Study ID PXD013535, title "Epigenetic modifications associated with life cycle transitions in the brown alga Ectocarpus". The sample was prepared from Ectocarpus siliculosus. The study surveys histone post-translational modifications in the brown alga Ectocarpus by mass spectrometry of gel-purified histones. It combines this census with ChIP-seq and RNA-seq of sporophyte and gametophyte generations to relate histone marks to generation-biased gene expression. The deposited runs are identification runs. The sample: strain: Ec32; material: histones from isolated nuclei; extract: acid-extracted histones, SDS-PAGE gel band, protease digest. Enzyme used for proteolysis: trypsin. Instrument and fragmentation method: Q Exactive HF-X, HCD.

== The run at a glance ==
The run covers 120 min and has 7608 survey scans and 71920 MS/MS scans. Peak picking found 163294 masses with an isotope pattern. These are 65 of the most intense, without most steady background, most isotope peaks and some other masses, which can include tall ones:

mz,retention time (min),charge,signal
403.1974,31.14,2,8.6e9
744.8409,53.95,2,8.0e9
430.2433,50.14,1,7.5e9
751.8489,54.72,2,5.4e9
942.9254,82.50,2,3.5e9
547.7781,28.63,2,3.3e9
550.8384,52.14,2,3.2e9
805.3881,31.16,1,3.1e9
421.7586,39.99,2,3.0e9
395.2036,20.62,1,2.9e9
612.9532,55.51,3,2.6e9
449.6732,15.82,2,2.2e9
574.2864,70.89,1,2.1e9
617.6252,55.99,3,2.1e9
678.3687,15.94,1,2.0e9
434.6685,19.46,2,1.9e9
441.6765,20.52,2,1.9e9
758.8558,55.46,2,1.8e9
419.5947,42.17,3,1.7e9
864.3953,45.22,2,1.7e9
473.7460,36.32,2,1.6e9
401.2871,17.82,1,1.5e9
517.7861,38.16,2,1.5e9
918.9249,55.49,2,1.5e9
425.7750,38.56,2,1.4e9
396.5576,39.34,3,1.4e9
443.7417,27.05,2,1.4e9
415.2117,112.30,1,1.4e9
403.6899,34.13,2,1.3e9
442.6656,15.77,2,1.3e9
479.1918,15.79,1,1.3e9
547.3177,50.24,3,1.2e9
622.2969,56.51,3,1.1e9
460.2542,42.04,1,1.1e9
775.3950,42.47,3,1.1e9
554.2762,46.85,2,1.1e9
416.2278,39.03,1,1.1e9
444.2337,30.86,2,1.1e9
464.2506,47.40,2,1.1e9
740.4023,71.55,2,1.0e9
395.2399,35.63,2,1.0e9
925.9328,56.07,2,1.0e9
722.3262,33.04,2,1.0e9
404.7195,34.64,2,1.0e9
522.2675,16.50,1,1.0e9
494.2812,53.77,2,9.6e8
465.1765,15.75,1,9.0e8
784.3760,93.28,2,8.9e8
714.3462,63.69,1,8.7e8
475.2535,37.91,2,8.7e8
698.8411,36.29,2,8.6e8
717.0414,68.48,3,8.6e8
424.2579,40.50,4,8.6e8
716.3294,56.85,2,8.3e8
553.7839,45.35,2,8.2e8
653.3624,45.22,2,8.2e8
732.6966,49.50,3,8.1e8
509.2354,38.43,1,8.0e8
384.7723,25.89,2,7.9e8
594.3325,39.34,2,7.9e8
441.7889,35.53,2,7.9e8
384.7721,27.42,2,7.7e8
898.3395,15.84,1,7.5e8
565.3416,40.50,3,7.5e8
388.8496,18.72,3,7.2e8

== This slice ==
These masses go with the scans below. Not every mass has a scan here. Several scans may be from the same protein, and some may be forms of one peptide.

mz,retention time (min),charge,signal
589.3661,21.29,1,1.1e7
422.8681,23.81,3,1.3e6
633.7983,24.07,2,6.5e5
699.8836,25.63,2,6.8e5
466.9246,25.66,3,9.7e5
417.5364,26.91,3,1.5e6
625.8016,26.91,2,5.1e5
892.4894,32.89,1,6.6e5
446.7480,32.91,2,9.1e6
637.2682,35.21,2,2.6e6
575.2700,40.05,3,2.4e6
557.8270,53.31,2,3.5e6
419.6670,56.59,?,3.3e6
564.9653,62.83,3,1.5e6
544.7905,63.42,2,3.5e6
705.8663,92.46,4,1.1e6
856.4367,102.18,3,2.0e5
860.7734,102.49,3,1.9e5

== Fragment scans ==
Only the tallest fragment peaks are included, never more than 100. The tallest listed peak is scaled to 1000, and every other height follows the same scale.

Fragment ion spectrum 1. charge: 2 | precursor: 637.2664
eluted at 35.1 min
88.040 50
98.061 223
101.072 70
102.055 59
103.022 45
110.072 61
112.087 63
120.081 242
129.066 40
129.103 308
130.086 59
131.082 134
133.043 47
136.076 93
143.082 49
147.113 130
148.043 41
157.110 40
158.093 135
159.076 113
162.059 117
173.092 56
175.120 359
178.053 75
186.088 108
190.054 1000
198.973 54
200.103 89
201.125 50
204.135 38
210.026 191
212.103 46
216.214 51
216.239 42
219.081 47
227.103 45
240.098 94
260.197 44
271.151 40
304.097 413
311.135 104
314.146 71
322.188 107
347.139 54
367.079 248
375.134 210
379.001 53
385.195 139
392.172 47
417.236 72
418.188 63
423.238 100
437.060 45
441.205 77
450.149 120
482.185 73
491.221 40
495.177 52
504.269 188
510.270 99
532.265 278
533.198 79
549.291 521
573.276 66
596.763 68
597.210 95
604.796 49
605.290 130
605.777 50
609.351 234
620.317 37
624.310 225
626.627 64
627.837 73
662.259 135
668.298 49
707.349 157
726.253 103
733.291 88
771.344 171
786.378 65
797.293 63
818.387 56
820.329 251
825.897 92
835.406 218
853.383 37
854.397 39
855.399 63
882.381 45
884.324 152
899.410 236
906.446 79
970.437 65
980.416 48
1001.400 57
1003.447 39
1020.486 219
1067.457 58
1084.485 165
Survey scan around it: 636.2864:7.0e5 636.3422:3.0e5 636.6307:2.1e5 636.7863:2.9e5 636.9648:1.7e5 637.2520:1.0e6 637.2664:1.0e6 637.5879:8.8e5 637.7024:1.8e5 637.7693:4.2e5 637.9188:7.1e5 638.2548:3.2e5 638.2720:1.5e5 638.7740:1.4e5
Candidate: [+42.0106]-M[+15.9949]NAQM[+15.9949]NSTFR (prob. 99%)
From: NADH dehydrogenase [ubiquinone] 1 beta subcomplex subunit 9 (Esi_0148_0062, D8LFF1)
Peak labels: 101.072 [immonium Q] | 112.087 [immonium R-NH3] | 120.081 [immonium F] | 157.110 [y1-H2O] | 158.093 [y1-NH3] | 162.059 [a1] | 175.120 [y1] | 190.054 [b1] | 240.098 [b2-CH4SO] | 304.097 [b2] | 311.135 [b3-CH4SO] | 314.146 [internal NAQ] | 322.188 [y2] | 347.139 [a3] | 375.134 [b3] | 423.238 [y3] | 441.205 [y7-H2O(2+)] | 510.270 [y4] | 624.310 [y5] | 707.349 [y6-CH4SO] | 771.344 [y6] | 835.406 [y7-CH4SO] | 882.381 [y7-NH3] | 899.410 [y7] | 906.446 [y8-CH4SO] | 970.437 [y8] | 1020.486 [y9-CH4SO] | 1067.457 [y9-NH3] | 1084.485 [y9]

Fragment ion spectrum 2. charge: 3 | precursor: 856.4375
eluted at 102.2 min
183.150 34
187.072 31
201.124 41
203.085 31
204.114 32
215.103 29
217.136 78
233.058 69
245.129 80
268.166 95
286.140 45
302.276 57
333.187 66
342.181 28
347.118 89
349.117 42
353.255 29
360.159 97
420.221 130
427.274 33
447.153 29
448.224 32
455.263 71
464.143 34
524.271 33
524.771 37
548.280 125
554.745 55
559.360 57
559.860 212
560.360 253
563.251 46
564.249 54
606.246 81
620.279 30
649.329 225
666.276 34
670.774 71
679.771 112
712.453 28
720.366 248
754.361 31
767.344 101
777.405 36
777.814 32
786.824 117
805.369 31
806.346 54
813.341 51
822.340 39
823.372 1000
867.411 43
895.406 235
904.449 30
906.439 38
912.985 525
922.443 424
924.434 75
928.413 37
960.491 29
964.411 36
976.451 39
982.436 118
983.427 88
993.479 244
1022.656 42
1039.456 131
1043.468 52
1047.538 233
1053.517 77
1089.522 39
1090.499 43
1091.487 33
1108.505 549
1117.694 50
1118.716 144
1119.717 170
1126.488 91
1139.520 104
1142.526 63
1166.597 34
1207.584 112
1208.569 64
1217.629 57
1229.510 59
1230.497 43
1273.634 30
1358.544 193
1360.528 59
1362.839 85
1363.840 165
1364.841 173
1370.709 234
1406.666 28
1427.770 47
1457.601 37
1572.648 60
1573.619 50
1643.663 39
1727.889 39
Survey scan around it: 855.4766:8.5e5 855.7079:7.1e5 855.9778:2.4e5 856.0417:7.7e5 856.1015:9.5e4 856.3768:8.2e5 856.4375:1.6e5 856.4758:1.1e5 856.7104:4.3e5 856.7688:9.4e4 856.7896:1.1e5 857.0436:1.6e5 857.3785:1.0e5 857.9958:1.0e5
Candidate: unknown

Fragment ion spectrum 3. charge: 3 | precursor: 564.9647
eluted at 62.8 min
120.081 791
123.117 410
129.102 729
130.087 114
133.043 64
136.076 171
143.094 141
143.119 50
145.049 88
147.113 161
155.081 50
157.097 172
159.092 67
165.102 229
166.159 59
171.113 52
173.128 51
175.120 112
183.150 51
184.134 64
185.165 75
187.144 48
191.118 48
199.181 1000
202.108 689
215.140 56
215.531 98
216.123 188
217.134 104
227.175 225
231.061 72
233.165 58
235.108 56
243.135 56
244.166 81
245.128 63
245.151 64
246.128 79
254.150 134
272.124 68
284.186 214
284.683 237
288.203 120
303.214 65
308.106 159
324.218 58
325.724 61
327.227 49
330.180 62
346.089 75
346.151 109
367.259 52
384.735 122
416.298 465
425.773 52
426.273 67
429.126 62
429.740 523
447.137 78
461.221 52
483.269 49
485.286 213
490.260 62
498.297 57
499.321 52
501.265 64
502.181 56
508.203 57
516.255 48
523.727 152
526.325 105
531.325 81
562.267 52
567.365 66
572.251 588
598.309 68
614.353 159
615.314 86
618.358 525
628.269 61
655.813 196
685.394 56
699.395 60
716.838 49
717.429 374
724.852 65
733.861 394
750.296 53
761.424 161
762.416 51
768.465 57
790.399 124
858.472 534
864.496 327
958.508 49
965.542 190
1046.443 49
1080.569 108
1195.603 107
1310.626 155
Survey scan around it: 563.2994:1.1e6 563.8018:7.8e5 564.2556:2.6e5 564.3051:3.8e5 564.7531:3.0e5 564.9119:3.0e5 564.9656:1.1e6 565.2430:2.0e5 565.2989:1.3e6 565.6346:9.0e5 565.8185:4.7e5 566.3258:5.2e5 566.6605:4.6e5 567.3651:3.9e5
Candidate: IIGVDDDTFVSDIRK (prob. 99%)
From: DUF493 domain-containing protein (Duf493, D8LQI5)
Peak labels: 120.081 [immonium F] | 129.102 [y1-H2O] | 130.087 [y1-NH3] | 147.113 [y1] | 199.181 [a2] | 227.175 [b2] | 272.124 [internal GVD] | 303.214 [y2] | 346.089 [internal DDD] | 416.298 [y3] | 447.137 [internal DDDT] | 483.269 [y8(2+)] | 498.297 [b5] | 531.325 [y4] | 598.309 [y10(2+)] | 618.358 [y5] | 655.813 [y11(2+)] | 717.429 [y6] | 724.852 [y13-H2O(2+)] | 733.861 [y13(2+)] | 790.399 [y14(2+)] | 864.496 [y7] | 965.542 [y8] | 1080.569 [y9] | 1195.603 [y10] | 1310.626 [y11]

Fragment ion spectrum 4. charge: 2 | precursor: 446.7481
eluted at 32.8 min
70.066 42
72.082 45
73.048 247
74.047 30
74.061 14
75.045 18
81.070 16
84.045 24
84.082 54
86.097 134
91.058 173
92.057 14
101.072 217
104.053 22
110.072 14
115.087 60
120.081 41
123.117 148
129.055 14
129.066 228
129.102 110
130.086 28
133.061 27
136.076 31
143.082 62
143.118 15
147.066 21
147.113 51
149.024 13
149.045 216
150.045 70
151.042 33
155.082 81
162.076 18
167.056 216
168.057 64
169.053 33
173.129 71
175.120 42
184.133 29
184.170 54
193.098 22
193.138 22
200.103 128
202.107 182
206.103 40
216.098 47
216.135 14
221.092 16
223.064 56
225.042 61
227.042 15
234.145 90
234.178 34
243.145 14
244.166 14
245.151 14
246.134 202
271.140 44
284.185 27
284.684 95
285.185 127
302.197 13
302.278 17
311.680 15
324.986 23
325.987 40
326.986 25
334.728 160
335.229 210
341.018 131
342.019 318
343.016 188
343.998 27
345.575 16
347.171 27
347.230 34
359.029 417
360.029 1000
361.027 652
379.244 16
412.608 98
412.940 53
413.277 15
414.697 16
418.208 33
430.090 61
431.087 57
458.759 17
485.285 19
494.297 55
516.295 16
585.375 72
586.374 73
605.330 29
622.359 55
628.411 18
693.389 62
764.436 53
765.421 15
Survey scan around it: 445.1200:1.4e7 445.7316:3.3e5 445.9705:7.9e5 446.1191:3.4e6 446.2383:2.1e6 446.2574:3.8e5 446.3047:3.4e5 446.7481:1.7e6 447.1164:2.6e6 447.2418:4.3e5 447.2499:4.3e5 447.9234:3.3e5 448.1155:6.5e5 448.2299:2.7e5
Candidate: GAAAQFISK (prob. 99%)
From: NADH dehydrogenase [ubiquinone] 1 beta subcomplex subunit 9 (Esi_0148_0062, D8LFF1)
Peak labels: 84.045 [immonium Q-NH3] | 84.082 [immonium K-NH3] | 86.097 [immonium L/I] | 101.072 [a2] | 120.081 [immonium F] | 129.066 [b2] | 129.102 [y1-H2O] | 130.086 [y1-NH3] | 147.113 [y1] | 200.103 [b3] | 216.135 [y2-H2O] | 234.145 [y2] | 243.145 [a4] | 271.140 [b4] | 311.680 [y5(2+)] | 347.230 [y3] | 494.297 [y4] | 605.330 [y5-NH3] | 622.359 [y5] | 693.389 [y6] | 764.436 [y7]

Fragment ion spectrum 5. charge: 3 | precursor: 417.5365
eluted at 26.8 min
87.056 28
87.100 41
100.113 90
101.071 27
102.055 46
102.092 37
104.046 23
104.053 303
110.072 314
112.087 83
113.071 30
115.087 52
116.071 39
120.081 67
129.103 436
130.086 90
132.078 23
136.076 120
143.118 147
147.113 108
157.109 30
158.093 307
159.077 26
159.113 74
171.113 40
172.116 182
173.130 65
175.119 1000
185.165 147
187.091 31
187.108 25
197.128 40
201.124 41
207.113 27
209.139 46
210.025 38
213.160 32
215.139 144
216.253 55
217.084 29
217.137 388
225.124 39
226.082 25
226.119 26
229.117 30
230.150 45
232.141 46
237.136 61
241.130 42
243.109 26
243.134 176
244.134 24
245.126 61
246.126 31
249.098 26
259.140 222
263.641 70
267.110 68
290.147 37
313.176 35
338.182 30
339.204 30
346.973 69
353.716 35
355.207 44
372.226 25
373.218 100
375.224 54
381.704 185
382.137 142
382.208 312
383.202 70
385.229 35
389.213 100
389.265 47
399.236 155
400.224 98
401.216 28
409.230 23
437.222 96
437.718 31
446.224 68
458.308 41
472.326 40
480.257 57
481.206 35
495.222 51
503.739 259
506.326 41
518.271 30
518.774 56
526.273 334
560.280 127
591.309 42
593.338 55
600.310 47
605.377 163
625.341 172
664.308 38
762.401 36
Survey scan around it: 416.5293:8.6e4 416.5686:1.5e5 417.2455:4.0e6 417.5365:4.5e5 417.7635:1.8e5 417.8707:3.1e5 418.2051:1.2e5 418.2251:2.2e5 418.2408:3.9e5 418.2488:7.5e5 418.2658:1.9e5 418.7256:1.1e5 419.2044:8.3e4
Candidate: MIDEHVHVDR (prob. 99%)
From: NADH dehydrogenase [ubiquinone] 1 beta subcomplex subunit 9 (Esi_0148_0062, D8LFF1)
Peak labels: 102.055 [immonium E] | 104.053 [immonium M] | 110.072 [immonium H] | 112.087 [immonium R-NH3] | 157.109 [y1-H2O] | 158.093 [y1-NH3] | 175.119 [y1] | 201.124 [internal ID-CO] | 209.139 [internal HV-CO] | 217.137 [a2] | 229.117 [internal ID] | 237.136 [internal HV] | 249.098 [internal EH-H2O] | 263.641 [y4(2+)] | 267.110 [internal EH] | 290.147 [y2] | 313.176 [y5(2+)] | 381.704 [y6(2+)] | 382.137 [internal DEH] | 389.213 [y3] | 437.222 [y7-H2O(2+)] | 446.224 [y7(2+)] | 481.206 [internal DEHV] | 495.222 [y8-NH3(2+)] | 503.739 [y8(2+)] | 526.273 [y4] | 560.280 [y9(2+)] | 625.341 [y5] | 762.401 [y6]

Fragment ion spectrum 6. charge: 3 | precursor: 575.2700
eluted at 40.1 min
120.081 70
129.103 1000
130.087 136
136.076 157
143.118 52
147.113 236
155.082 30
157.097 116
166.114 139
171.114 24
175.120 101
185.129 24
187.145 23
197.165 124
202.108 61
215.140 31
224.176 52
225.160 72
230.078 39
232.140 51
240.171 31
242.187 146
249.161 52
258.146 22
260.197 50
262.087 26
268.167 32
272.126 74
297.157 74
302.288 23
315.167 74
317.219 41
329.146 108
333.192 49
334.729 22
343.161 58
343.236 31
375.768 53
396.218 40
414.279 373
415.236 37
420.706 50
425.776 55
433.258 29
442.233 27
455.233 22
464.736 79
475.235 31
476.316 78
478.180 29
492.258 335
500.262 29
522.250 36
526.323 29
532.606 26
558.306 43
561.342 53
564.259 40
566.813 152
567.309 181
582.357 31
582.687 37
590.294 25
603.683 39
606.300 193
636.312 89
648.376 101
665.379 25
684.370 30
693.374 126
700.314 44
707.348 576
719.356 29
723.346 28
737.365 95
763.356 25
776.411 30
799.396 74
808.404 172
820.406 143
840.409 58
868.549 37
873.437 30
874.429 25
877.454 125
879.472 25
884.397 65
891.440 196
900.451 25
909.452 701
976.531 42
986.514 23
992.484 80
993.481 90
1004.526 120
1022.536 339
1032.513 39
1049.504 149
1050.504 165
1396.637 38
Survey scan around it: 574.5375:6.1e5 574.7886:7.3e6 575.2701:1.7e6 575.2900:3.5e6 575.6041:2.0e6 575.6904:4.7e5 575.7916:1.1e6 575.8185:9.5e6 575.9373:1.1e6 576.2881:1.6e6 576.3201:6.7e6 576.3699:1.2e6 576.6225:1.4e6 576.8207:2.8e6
Candidate: YIRPYM[+15.9949]PSGSSFM[+15.9949]R (prob. 50%)
From: NADH dehydrogenase [ubiquinone] 1 beta subcomplex subunit 9 (Esi_0148_0062, D8LFF1), if the peptide is right
Peak labels: 120.081 [immonium F] | 136.076 [immonium Y] | 175.120 [y1] | 249.161 [a2] | 420.706 [b6(2+)] | 433.258 [b3] | 492.258 [y4-CH4SO] | 636.312 [y6-CH4SO] | 665.379 [a5] | 693.374 [b5] | 700.314 [y6] | 723.346 [y7-CH4SO] | 776.411 [b6-CH4SO] | 840.409 [b6] | 884.397 [y8]
Probable co-eluting peptide: KLTC[+57.0215]SFPGIK, charge 2, m/z 575.82; its peaks: 147.113 [y1] | 242.187 [b2] | 260.197 [y2] | 317.219 [y3] | 343.236 [b3] | 561.342 [y5] | 648.376 [y6] | 737.365 [b6] | 808.404 [y7] | 891.440 [b8] | 909.452 [y8] | 1004.526 [b9] | 1022.536 [y9]

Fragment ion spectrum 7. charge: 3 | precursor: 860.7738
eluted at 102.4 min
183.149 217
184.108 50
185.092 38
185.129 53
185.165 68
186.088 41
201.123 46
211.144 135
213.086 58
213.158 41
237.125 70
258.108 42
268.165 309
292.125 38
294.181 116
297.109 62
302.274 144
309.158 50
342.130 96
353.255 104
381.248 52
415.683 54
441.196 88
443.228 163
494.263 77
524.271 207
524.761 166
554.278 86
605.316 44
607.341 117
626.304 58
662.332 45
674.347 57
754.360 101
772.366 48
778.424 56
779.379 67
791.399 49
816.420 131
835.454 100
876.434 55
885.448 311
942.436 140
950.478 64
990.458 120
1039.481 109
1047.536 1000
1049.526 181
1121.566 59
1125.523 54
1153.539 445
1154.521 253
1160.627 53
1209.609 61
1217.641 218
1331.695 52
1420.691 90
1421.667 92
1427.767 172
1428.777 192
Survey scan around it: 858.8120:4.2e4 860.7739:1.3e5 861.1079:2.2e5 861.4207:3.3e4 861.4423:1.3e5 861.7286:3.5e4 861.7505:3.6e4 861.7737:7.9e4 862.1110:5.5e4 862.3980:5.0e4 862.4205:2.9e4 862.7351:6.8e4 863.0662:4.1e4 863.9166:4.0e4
Candidate: NPPPPLEAC[+71.0371]YPLGIPDEVLAEFK (prob. 65%)
From: NADH dehydrogenase [ubiquinone] 1 beta subcomplex subunit 9 (Esi_0148_0062, D8LFF1), if the peptide is right
Peak labels: 183.149 [internal PL-CO] | 184.108 [a2] | 185.092 [internal PD-CO] | 185.129 [internal LA] | 185.165 [internal VL-CO] | 211.144 [internal PL] | 213.086 [internal PD] | 213.158 [internal VL] | 268.165 [internal PLG] | 292.125 [b3-NH3] | 294.181 [y2] | 309.158 [b3] | 342.130 [internal PDE] | 381.248 [internal PLGI] | 441.196 [internal PDEV] | 494.263 [y4] | 524.271 [y9(2+)] | 554.278 [internal PDEVL] | 607.341 [y5] | 816.420 [b8] | 835.454 [y7] | 950.478 [y8] | 990.458 [b9] | 1047.536 [y9] | 1153.539 [b10] | 1160.627 [y10] | 1217.641 [y11] | 1420.691 [b13] | 1427.767 [y13] | 1428.777 [y13 iso1]

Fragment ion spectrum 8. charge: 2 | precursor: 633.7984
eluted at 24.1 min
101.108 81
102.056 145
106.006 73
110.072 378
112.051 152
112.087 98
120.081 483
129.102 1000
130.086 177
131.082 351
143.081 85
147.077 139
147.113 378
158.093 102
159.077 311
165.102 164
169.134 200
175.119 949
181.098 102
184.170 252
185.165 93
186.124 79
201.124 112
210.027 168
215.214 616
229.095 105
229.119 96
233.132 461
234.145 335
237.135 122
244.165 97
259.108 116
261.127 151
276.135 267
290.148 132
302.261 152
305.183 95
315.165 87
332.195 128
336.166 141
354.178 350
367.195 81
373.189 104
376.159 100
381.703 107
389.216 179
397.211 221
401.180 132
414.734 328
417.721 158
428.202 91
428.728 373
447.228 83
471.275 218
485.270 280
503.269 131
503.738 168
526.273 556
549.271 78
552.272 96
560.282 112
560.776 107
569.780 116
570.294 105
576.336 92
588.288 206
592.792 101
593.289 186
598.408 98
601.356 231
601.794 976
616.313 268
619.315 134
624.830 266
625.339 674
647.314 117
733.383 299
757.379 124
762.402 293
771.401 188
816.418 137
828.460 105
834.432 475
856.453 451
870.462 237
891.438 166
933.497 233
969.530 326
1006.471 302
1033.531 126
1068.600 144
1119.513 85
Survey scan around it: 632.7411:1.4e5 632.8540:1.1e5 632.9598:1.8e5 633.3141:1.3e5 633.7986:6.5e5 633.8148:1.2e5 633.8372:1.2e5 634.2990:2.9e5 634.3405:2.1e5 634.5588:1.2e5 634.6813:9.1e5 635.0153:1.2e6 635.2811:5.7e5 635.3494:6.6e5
Relative to scan 5, the neutral mass is about 15.99 Da heavier. Shared peaks include that scan's y2, y3, y4, y5, y6, y6(2+), y8(2+) and y9(2+).
Candidate: M[+15.9949]IDEHVHVDR (prob. 99%)
From: NADH dehydrogenase [ubiquinone] 1 beta subcomplex subunit 9 (Esi_0148_0062, D8LFF1)
Peak labels: 102.056 [immonium E] | 110.072 [immonium H] | 112.087 [immonium R-NH3] | 158.093 [y1-NH3] | 175.119 [y1] | 233.132 [a2] | 261.127 [b2] | 290.148 [y2] | 373.189 [y6-NH3(2+)] | 376.159 [b3] | 381.703 [y6(2+)] | 389.216 [y3] | 503.738 [y8(2+)] | 526.273 [y4] | 560.282 [y9(2+)] | 625.339 [y5] | 762.402 [y6] | 891.438 [y7] | 1006.471 [y8]
Probable co-eluting peptide: REDIKEVYSK, charge 2, m/z 633.84; its peaks: 147.113 [y1] | 234.145 [y2] | 397.211 [y3] | 401.180 [b3] | 771.401 [b6] | 1033.531 [b8]

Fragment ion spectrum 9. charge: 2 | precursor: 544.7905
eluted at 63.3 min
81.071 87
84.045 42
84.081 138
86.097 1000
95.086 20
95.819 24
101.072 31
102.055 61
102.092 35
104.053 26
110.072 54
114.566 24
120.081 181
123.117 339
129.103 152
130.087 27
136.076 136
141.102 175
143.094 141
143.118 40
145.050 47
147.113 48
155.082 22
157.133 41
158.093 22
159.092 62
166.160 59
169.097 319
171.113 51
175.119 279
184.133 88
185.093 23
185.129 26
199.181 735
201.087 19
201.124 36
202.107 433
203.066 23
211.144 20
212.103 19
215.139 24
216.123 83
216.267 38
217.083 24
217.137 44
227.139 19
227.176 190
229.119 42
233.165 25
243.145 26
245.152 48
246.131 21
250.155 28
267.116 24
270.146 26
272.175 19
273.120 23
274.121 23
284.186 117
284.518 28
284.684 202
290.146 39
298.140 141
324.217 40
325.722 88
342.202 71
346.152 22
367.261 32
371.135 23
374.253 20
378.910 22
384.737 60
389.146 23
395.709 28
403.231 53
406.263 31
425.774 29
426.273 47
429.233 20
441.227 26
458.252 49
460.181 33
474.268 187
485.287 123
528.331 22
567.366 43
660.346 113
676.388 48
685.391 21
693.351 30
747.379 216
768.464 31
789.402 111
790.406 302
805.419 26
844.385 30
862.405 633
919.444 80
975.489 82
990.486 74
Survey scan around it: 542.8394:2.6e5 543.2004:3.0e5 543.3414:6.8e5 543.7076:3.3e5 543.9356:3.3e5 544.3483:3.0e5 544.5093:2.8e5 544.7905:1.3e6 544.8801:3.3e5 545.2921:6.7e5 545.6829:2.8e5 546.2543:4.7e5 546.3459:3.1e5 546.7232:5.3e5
Candidate: LLDSWAIDR (prob. 99%)
From: NADH dehydrogenase [ubiquinone] 1 beta subcomplex subunit 9 (Esi_0148_0062, D8LFF1)
Peak labels: 86.097 [immonium L/I] | 157.133 [internal AI-CO] | 158.093 [y1-NH3] | 159.092 [immonium W] | 175.119 [y1] | 185.129 [internal AI] | 199.181 [a2] | 201.124 [internal LD-CO] | 203.066 [internal DS] | 227.176 [b2] | 229.119 [internal LD] | 273.120 [y2-NH3] | 274.121 [internal SW] | 290.146 [y2] | 342.202 [b3] | 371.135 [internal DSW-H2O] | 389.146 [internal DSW] | 403.231 [y3] | 429.233 [b4] | 460.181 [internal DSWA] | 474.268 [y4] | 660.346 [y5] | 747.379 [y6] | 862.405 [y7] | 975.489 [y8]

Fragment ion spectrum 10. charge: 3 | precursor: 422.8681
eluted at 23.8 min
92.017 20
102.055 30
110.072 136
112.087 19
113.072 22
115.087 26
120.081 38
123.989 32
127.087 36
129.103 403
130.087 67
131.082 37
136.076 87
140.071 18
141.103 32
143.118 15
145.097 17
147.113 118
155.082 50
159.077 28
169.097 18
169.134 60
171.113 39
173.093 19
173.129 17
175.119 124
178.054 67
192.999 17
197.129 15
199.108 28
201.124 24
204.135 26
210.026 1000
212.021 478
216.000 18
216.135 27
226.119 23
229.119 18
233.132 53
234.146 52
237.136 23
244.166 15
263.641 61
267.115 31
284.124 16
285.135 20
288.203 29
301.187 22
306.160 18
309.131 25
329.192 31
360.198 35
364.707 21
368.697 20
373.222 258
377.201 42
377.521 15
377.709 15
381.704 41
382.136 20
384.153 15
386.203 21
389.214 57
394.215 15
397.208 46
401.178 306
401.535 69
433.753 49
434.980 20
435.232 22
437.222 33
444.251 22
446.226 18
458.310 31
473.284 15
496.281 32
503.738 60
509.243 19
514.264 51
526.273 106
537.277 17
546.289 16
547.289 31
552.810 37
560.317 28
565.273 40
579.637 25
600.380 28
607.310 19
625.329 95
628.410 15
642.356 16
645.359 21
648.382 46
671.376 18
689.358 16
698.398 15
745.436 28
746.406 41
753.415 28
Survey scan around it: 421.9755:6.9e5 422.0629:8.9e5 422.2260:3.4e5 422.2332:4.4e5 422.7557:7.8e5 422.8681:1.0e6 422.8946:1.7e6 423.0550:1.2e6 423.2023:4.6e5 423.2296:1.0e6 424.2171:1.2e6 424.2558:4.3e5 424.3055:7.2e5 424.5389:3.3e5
Same neutral mass as scan 8, at another charge and at about the same time. Shared peaks include scan 8's y1, y3, y4, y6(2+) and y8(2+).
Candidate: M[+15.9949]IDEHVHVDR (prob. 90%)
From: NADH dehydrogenase [ubiquinone] 1 beta subcomplex subunit 9 (Esi_0148_0062, D8LFF1)
Peak labels: 102.055 [immonium E] | 110.072 [immonium H] | 112.087 [immonium R-NH3] | 175.119 [y1] | 197.129 [b2-CH4SO] | 233.132 [a2] | 263.641 [y4(2+)] | 381.704 [y6(2+)] | 389.214 [y3] | 401.535 [precursor-CH4SO(3+)] | 437.222 [y7-H2O(2+)] | 446.226 [y7(2+)] | 503.738 [y8(2+)] | 509.243 [y4-NH3] | 526.273 [y4]
Probable co-eluting peptide: REDIKEVYSK, charge 3, m/z 422.89; its peaks: 147.113 [y1] | 234.146 [y2] | 397.208 [y3] | 401.178 [b3] | 496.281 [y4] | 514.264 [b4] | 642.356 [b5] | 753.415 [y6]

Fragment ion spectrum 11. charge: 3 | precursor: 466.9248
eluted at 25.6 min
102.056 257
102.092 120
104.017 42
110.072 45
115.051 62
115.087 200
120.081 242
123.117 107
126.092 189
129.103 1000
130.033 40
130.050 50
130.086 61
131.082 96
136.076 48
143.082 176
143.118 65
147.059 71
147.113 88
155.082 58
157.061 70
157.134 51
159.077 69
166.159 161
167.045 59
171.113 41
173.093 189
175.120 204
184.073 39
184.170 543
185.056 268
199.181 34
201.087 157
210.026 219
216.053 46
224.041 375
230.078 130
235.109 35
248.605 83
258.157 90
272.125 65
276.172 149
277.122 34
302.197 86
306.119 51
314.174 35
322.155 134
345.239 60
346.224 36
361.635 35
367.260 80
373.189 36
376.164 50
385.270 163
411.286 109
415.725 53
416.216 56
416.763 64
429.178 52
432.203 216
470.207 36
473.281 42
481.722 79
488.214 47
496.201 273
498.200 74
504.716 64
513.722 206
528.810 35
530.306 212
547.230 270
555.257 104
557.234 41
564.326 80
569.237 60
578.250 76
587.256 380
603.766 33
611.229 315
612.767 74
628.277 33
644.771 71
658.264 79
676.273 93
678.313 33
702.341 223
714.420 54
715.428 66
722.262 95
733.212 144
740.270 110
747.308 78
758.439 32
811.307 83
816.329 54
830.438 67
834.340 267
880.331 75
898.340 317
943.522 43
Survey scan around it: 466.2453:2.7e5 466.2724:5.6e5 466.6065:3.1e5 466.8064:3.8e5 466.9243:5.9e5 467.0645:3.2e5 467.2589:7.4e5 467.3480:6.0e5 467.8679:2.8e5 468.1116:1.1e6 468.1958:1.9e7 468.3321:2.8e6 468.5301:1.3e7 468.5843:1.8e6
Candidate: AAEAIIKPQNSEK (prob. 90%)
From: Smr domain-containing protein (Esi_0059_0013, D8LQ36)
Peak labels: 102.056 [immonium E] | 115.087 [a2] | 129.103 [y1-H2O] | 130.086 [y1-NH3] | 143.082 [b2] | 147.113 [y1] | 173.093 [y3-H2O(2+)] | 272.125 [b3] | 415.725 [y7(2+)] | 528.810 [y9(2+)] | 564.326 [y10(2+)] | 702.341 [y6] | 830.438 [y7] | 943.522 [y8]

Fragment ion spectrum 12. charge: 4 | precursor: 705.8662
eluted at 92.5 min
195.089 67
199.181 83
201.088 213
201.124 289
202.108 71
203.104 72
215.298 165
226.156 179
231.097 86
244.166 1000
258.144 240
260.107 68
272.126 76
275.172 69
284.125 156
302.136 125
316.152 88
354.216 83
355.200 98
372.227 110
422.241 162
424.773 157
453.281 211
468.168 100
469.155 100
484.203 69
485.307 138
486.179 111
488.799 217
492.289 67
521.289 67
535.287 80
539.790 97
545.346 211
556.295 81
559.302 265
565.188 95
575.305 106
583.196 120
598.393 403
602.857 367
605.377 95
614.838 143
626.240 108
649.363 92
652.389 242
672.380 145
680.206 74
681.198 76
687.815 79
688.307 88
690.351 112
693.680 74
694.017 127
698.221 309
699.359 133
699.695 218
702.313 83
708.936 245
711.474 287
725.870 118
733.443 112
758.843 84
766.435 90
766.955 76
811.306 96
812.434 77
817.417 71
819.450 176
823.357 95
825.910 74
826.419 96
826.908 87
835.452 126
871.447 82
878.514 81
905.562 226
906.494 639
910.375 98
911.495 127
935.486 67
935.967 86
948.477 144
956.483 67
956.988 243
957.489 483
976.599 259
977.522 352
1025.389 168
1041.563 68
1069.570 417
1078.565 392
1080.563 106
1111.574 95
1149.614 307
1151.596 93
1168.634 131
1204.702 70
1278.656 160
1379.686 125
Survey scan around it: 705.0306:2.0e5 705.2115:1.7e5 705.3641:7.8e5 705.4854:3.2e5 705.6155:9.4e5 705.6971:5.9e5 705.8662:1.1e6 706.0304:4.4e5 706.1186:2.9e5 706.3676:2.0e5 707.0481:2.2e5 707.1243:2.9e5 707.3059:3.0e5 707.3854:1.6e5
Candidate: TGVLDLHGLYVAEATEATASFLHFQK as its M+2 isotope (prob. 99%)
From: Smr domain-containing protein (Esi_0059_0013, D8LQ36)
Peak labels: 258.144 [b3] | 272.126 [internal AEA] | 275.172 [y2] | 284.125 [internal EAT-H2O] | 302.136 [internal EAT] | 422.241 [y3] | 535.287 [b10(2+)] | 539.790 [y9(2+)] | 559.302 [y4] | 575.305 [y10(2+)] | 672.380 [y5] | 690.351 [y12(2+)] | 725.870 [y13(2+)] | 819.450 [y6] | 825.910 [y15(2+)] | 826.419 [b16-H2O(2+)] | 878.514 [a9] | 906.494 [b9] | 948.477 [y17-NH3(2+)] | 956.988 [b19(2+)] | 957.489 [b19(2+) iso1] | 977.522 [y8] | 1069.570 [b10] | 1078.565 [y9] | 1149.614 [y10] | 1168.634 [b11] | 1278.656 [y11] | 1379.686 [y12]

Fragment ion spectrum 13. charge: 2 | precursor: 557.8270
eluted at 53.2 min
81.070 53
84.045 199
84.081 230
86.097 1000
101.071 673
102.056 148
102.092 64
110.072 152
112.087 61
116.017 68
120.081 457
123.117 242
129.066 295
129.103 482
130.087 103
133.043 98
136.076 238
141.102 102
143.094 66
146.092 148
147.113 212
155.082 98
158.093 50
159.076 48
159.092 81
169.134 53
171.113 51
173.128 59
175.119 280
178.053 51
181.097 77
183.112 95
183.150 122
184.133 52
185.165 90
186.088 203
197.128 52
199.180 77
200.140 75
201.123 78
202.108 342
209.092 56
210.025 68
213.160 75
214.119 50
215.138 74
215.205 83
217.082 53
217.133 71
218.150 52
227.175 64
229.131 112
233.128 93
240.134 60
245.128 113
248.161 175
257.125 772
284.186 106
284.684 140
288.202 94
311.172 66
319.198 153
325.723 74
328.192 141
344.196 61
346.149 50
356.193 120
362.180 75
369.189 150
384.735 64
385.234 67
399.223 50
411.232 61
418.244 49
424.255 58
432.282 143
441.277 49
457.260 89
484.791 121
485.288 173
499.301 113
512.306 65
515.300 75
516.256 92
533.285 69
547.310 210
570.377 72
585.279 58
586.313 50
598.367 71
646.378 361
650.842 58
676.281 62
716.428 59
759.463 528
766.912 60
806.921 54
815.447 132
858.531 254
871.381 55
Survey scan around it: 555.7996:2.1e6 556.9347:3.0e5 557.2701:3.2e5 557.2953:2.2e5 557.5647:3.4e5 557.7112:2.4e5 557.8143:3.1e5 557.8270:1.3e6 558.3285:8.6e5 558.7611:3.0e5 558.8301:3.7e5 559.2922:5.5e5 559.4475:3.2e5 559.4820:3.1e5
Candidate: AGQVLVDLATK (prob. 99%)
From: NADH dehydrogenase [ubiquinone] 1 beta subcomplex subunit 9 (Esi_0148_0062, D8LFF1)
Peak labels: 84.045 [immonium Q-NH3] | 84.081 [immonium K-NH3] | 86.097 [immonium L/I] | 101.071 [a2] | 129.066 [b2] | 129.103 [y1-H2O] | 130.087 [y1-NH3] | 147.113 [y1] | 229.131 [a3] | 248.161 [y2] | 257.125 [b3] | 319.198 [y3] | 356.193 [b4] | 399.223 [internal VDLA] | 432.282 [y4] | 484.791 [y9-H2O(2+)] | 485.288 [y9-NH3(2+)] | 547.310 [y5] | 646.378 [y6] | 759.463 [y7] | 858.531 [y8]

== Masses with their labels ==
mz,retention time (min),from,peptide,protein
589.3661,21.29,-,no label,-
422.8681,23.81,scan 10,M[+15.9949]IDEHVHVDR,NADH dehydrogenase [ubiquinone] 1 beta subcomplex subunit 9 (D8LFF1)
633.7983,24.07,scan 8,M[+15.9949]IDEHVHVDR,NADH dehydrogenase [ubiquinone] 1 beta subcomplex subunit 9 (D8LFF1)
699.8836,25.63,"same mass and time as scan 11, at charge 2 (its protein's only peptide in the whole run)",AAEAIIKPQNSEK,Smr domain-containing protein (D8LQ36) (rests on one peptide)
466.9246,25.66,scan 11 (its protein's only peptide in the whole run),AAEAIIKPQNSEK,Smr domain-containing protein (D8LQ36) (rests on one peptide)
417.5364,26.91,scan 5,MIDEHVHVDR,NADH dehydrogenase [ubiquinone] 1 beta subcomplex subunit 9 (D8LFF1)
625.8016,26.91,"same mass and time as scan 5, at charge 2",MIDEHVHVDR,NADH dehydrogenase [ubiquinone] 1 beta subcomplex subunit 9 (D8LFF1)
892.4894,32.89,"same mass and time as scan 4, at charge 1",GAAAQFISK,NADH dehydrogenase [ubiquinone] 1 beta subcomplex subunit 9 (D8LFF1)
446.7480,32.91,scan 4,GAAAQFISK,NADH dehydrogenase [ubiquinone] 1 beta subcomplex subunit 9 (D8LFF1)
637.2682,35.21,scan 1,[+42.0106]-M[+15.9949]NAQM[+15.9949]NSTFR,NADH dehydrogenase [ubiquinone] 1 beta subcomplex subunit 9 (D8LFF1)
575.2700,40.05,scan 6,YIRPYM[+15.9949]PSGSSFM[+15.9949]R (uncertain),"NADH dehydrogenase [ubiquinone] 1 beta subcomplex subunit 9 (D8LFF1), if the peptide is right"
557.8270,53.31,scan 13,AGQVLVDLATK,NADH dehydrogenase [ubiquinone] 1 beta subcomplex subunit 9 (D8LFF1)
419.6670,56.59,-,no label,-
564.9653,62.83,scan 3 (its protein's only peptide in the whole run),IIGVDDDTFVSDIRK,Duf493 (rests on one peptide)
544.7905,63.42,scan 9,LLDSWAIDR,NADH dehydrogenase [ubiquinone] 1 beta subcomplex subunit 9 (D8LFF1)
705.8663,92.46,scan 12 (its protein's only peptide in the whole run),TGVLDLHGLYVAEATEATASFLHFQK as its M+2 isotope,Smr domain-containing protein (D8LQ36) (rests on one peptide)
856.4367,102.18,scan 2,no label,-
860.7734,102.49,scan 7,NPPPPLEAC[+71.0371]YPLGIPDEVLAEFK (uncertain),"NADH dehydrogenase [ubiquinone] 1 beta subcomplex subunit 9 (D8LFF1), if the peptide is right"

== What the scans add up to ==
- Scans 1, 4, 5, 8, 9, 10 and 13: 5 peptides of NADH dehydrogenase [ubiquinone] 1 beta subcomplex subunit 9 (Esi_0148_0062, D8LFF1). These scans cover residues 1-19, 39-47, 84-93 and 151-161 of its 164 residues. Scans 6 and 7 may belong here too.
- Scans 11 and 12: 2 peptides of Smr domain-containing protein (Esi_0059_0013, D8LQ36). These scans cover residues 189-227 of its 291 residues.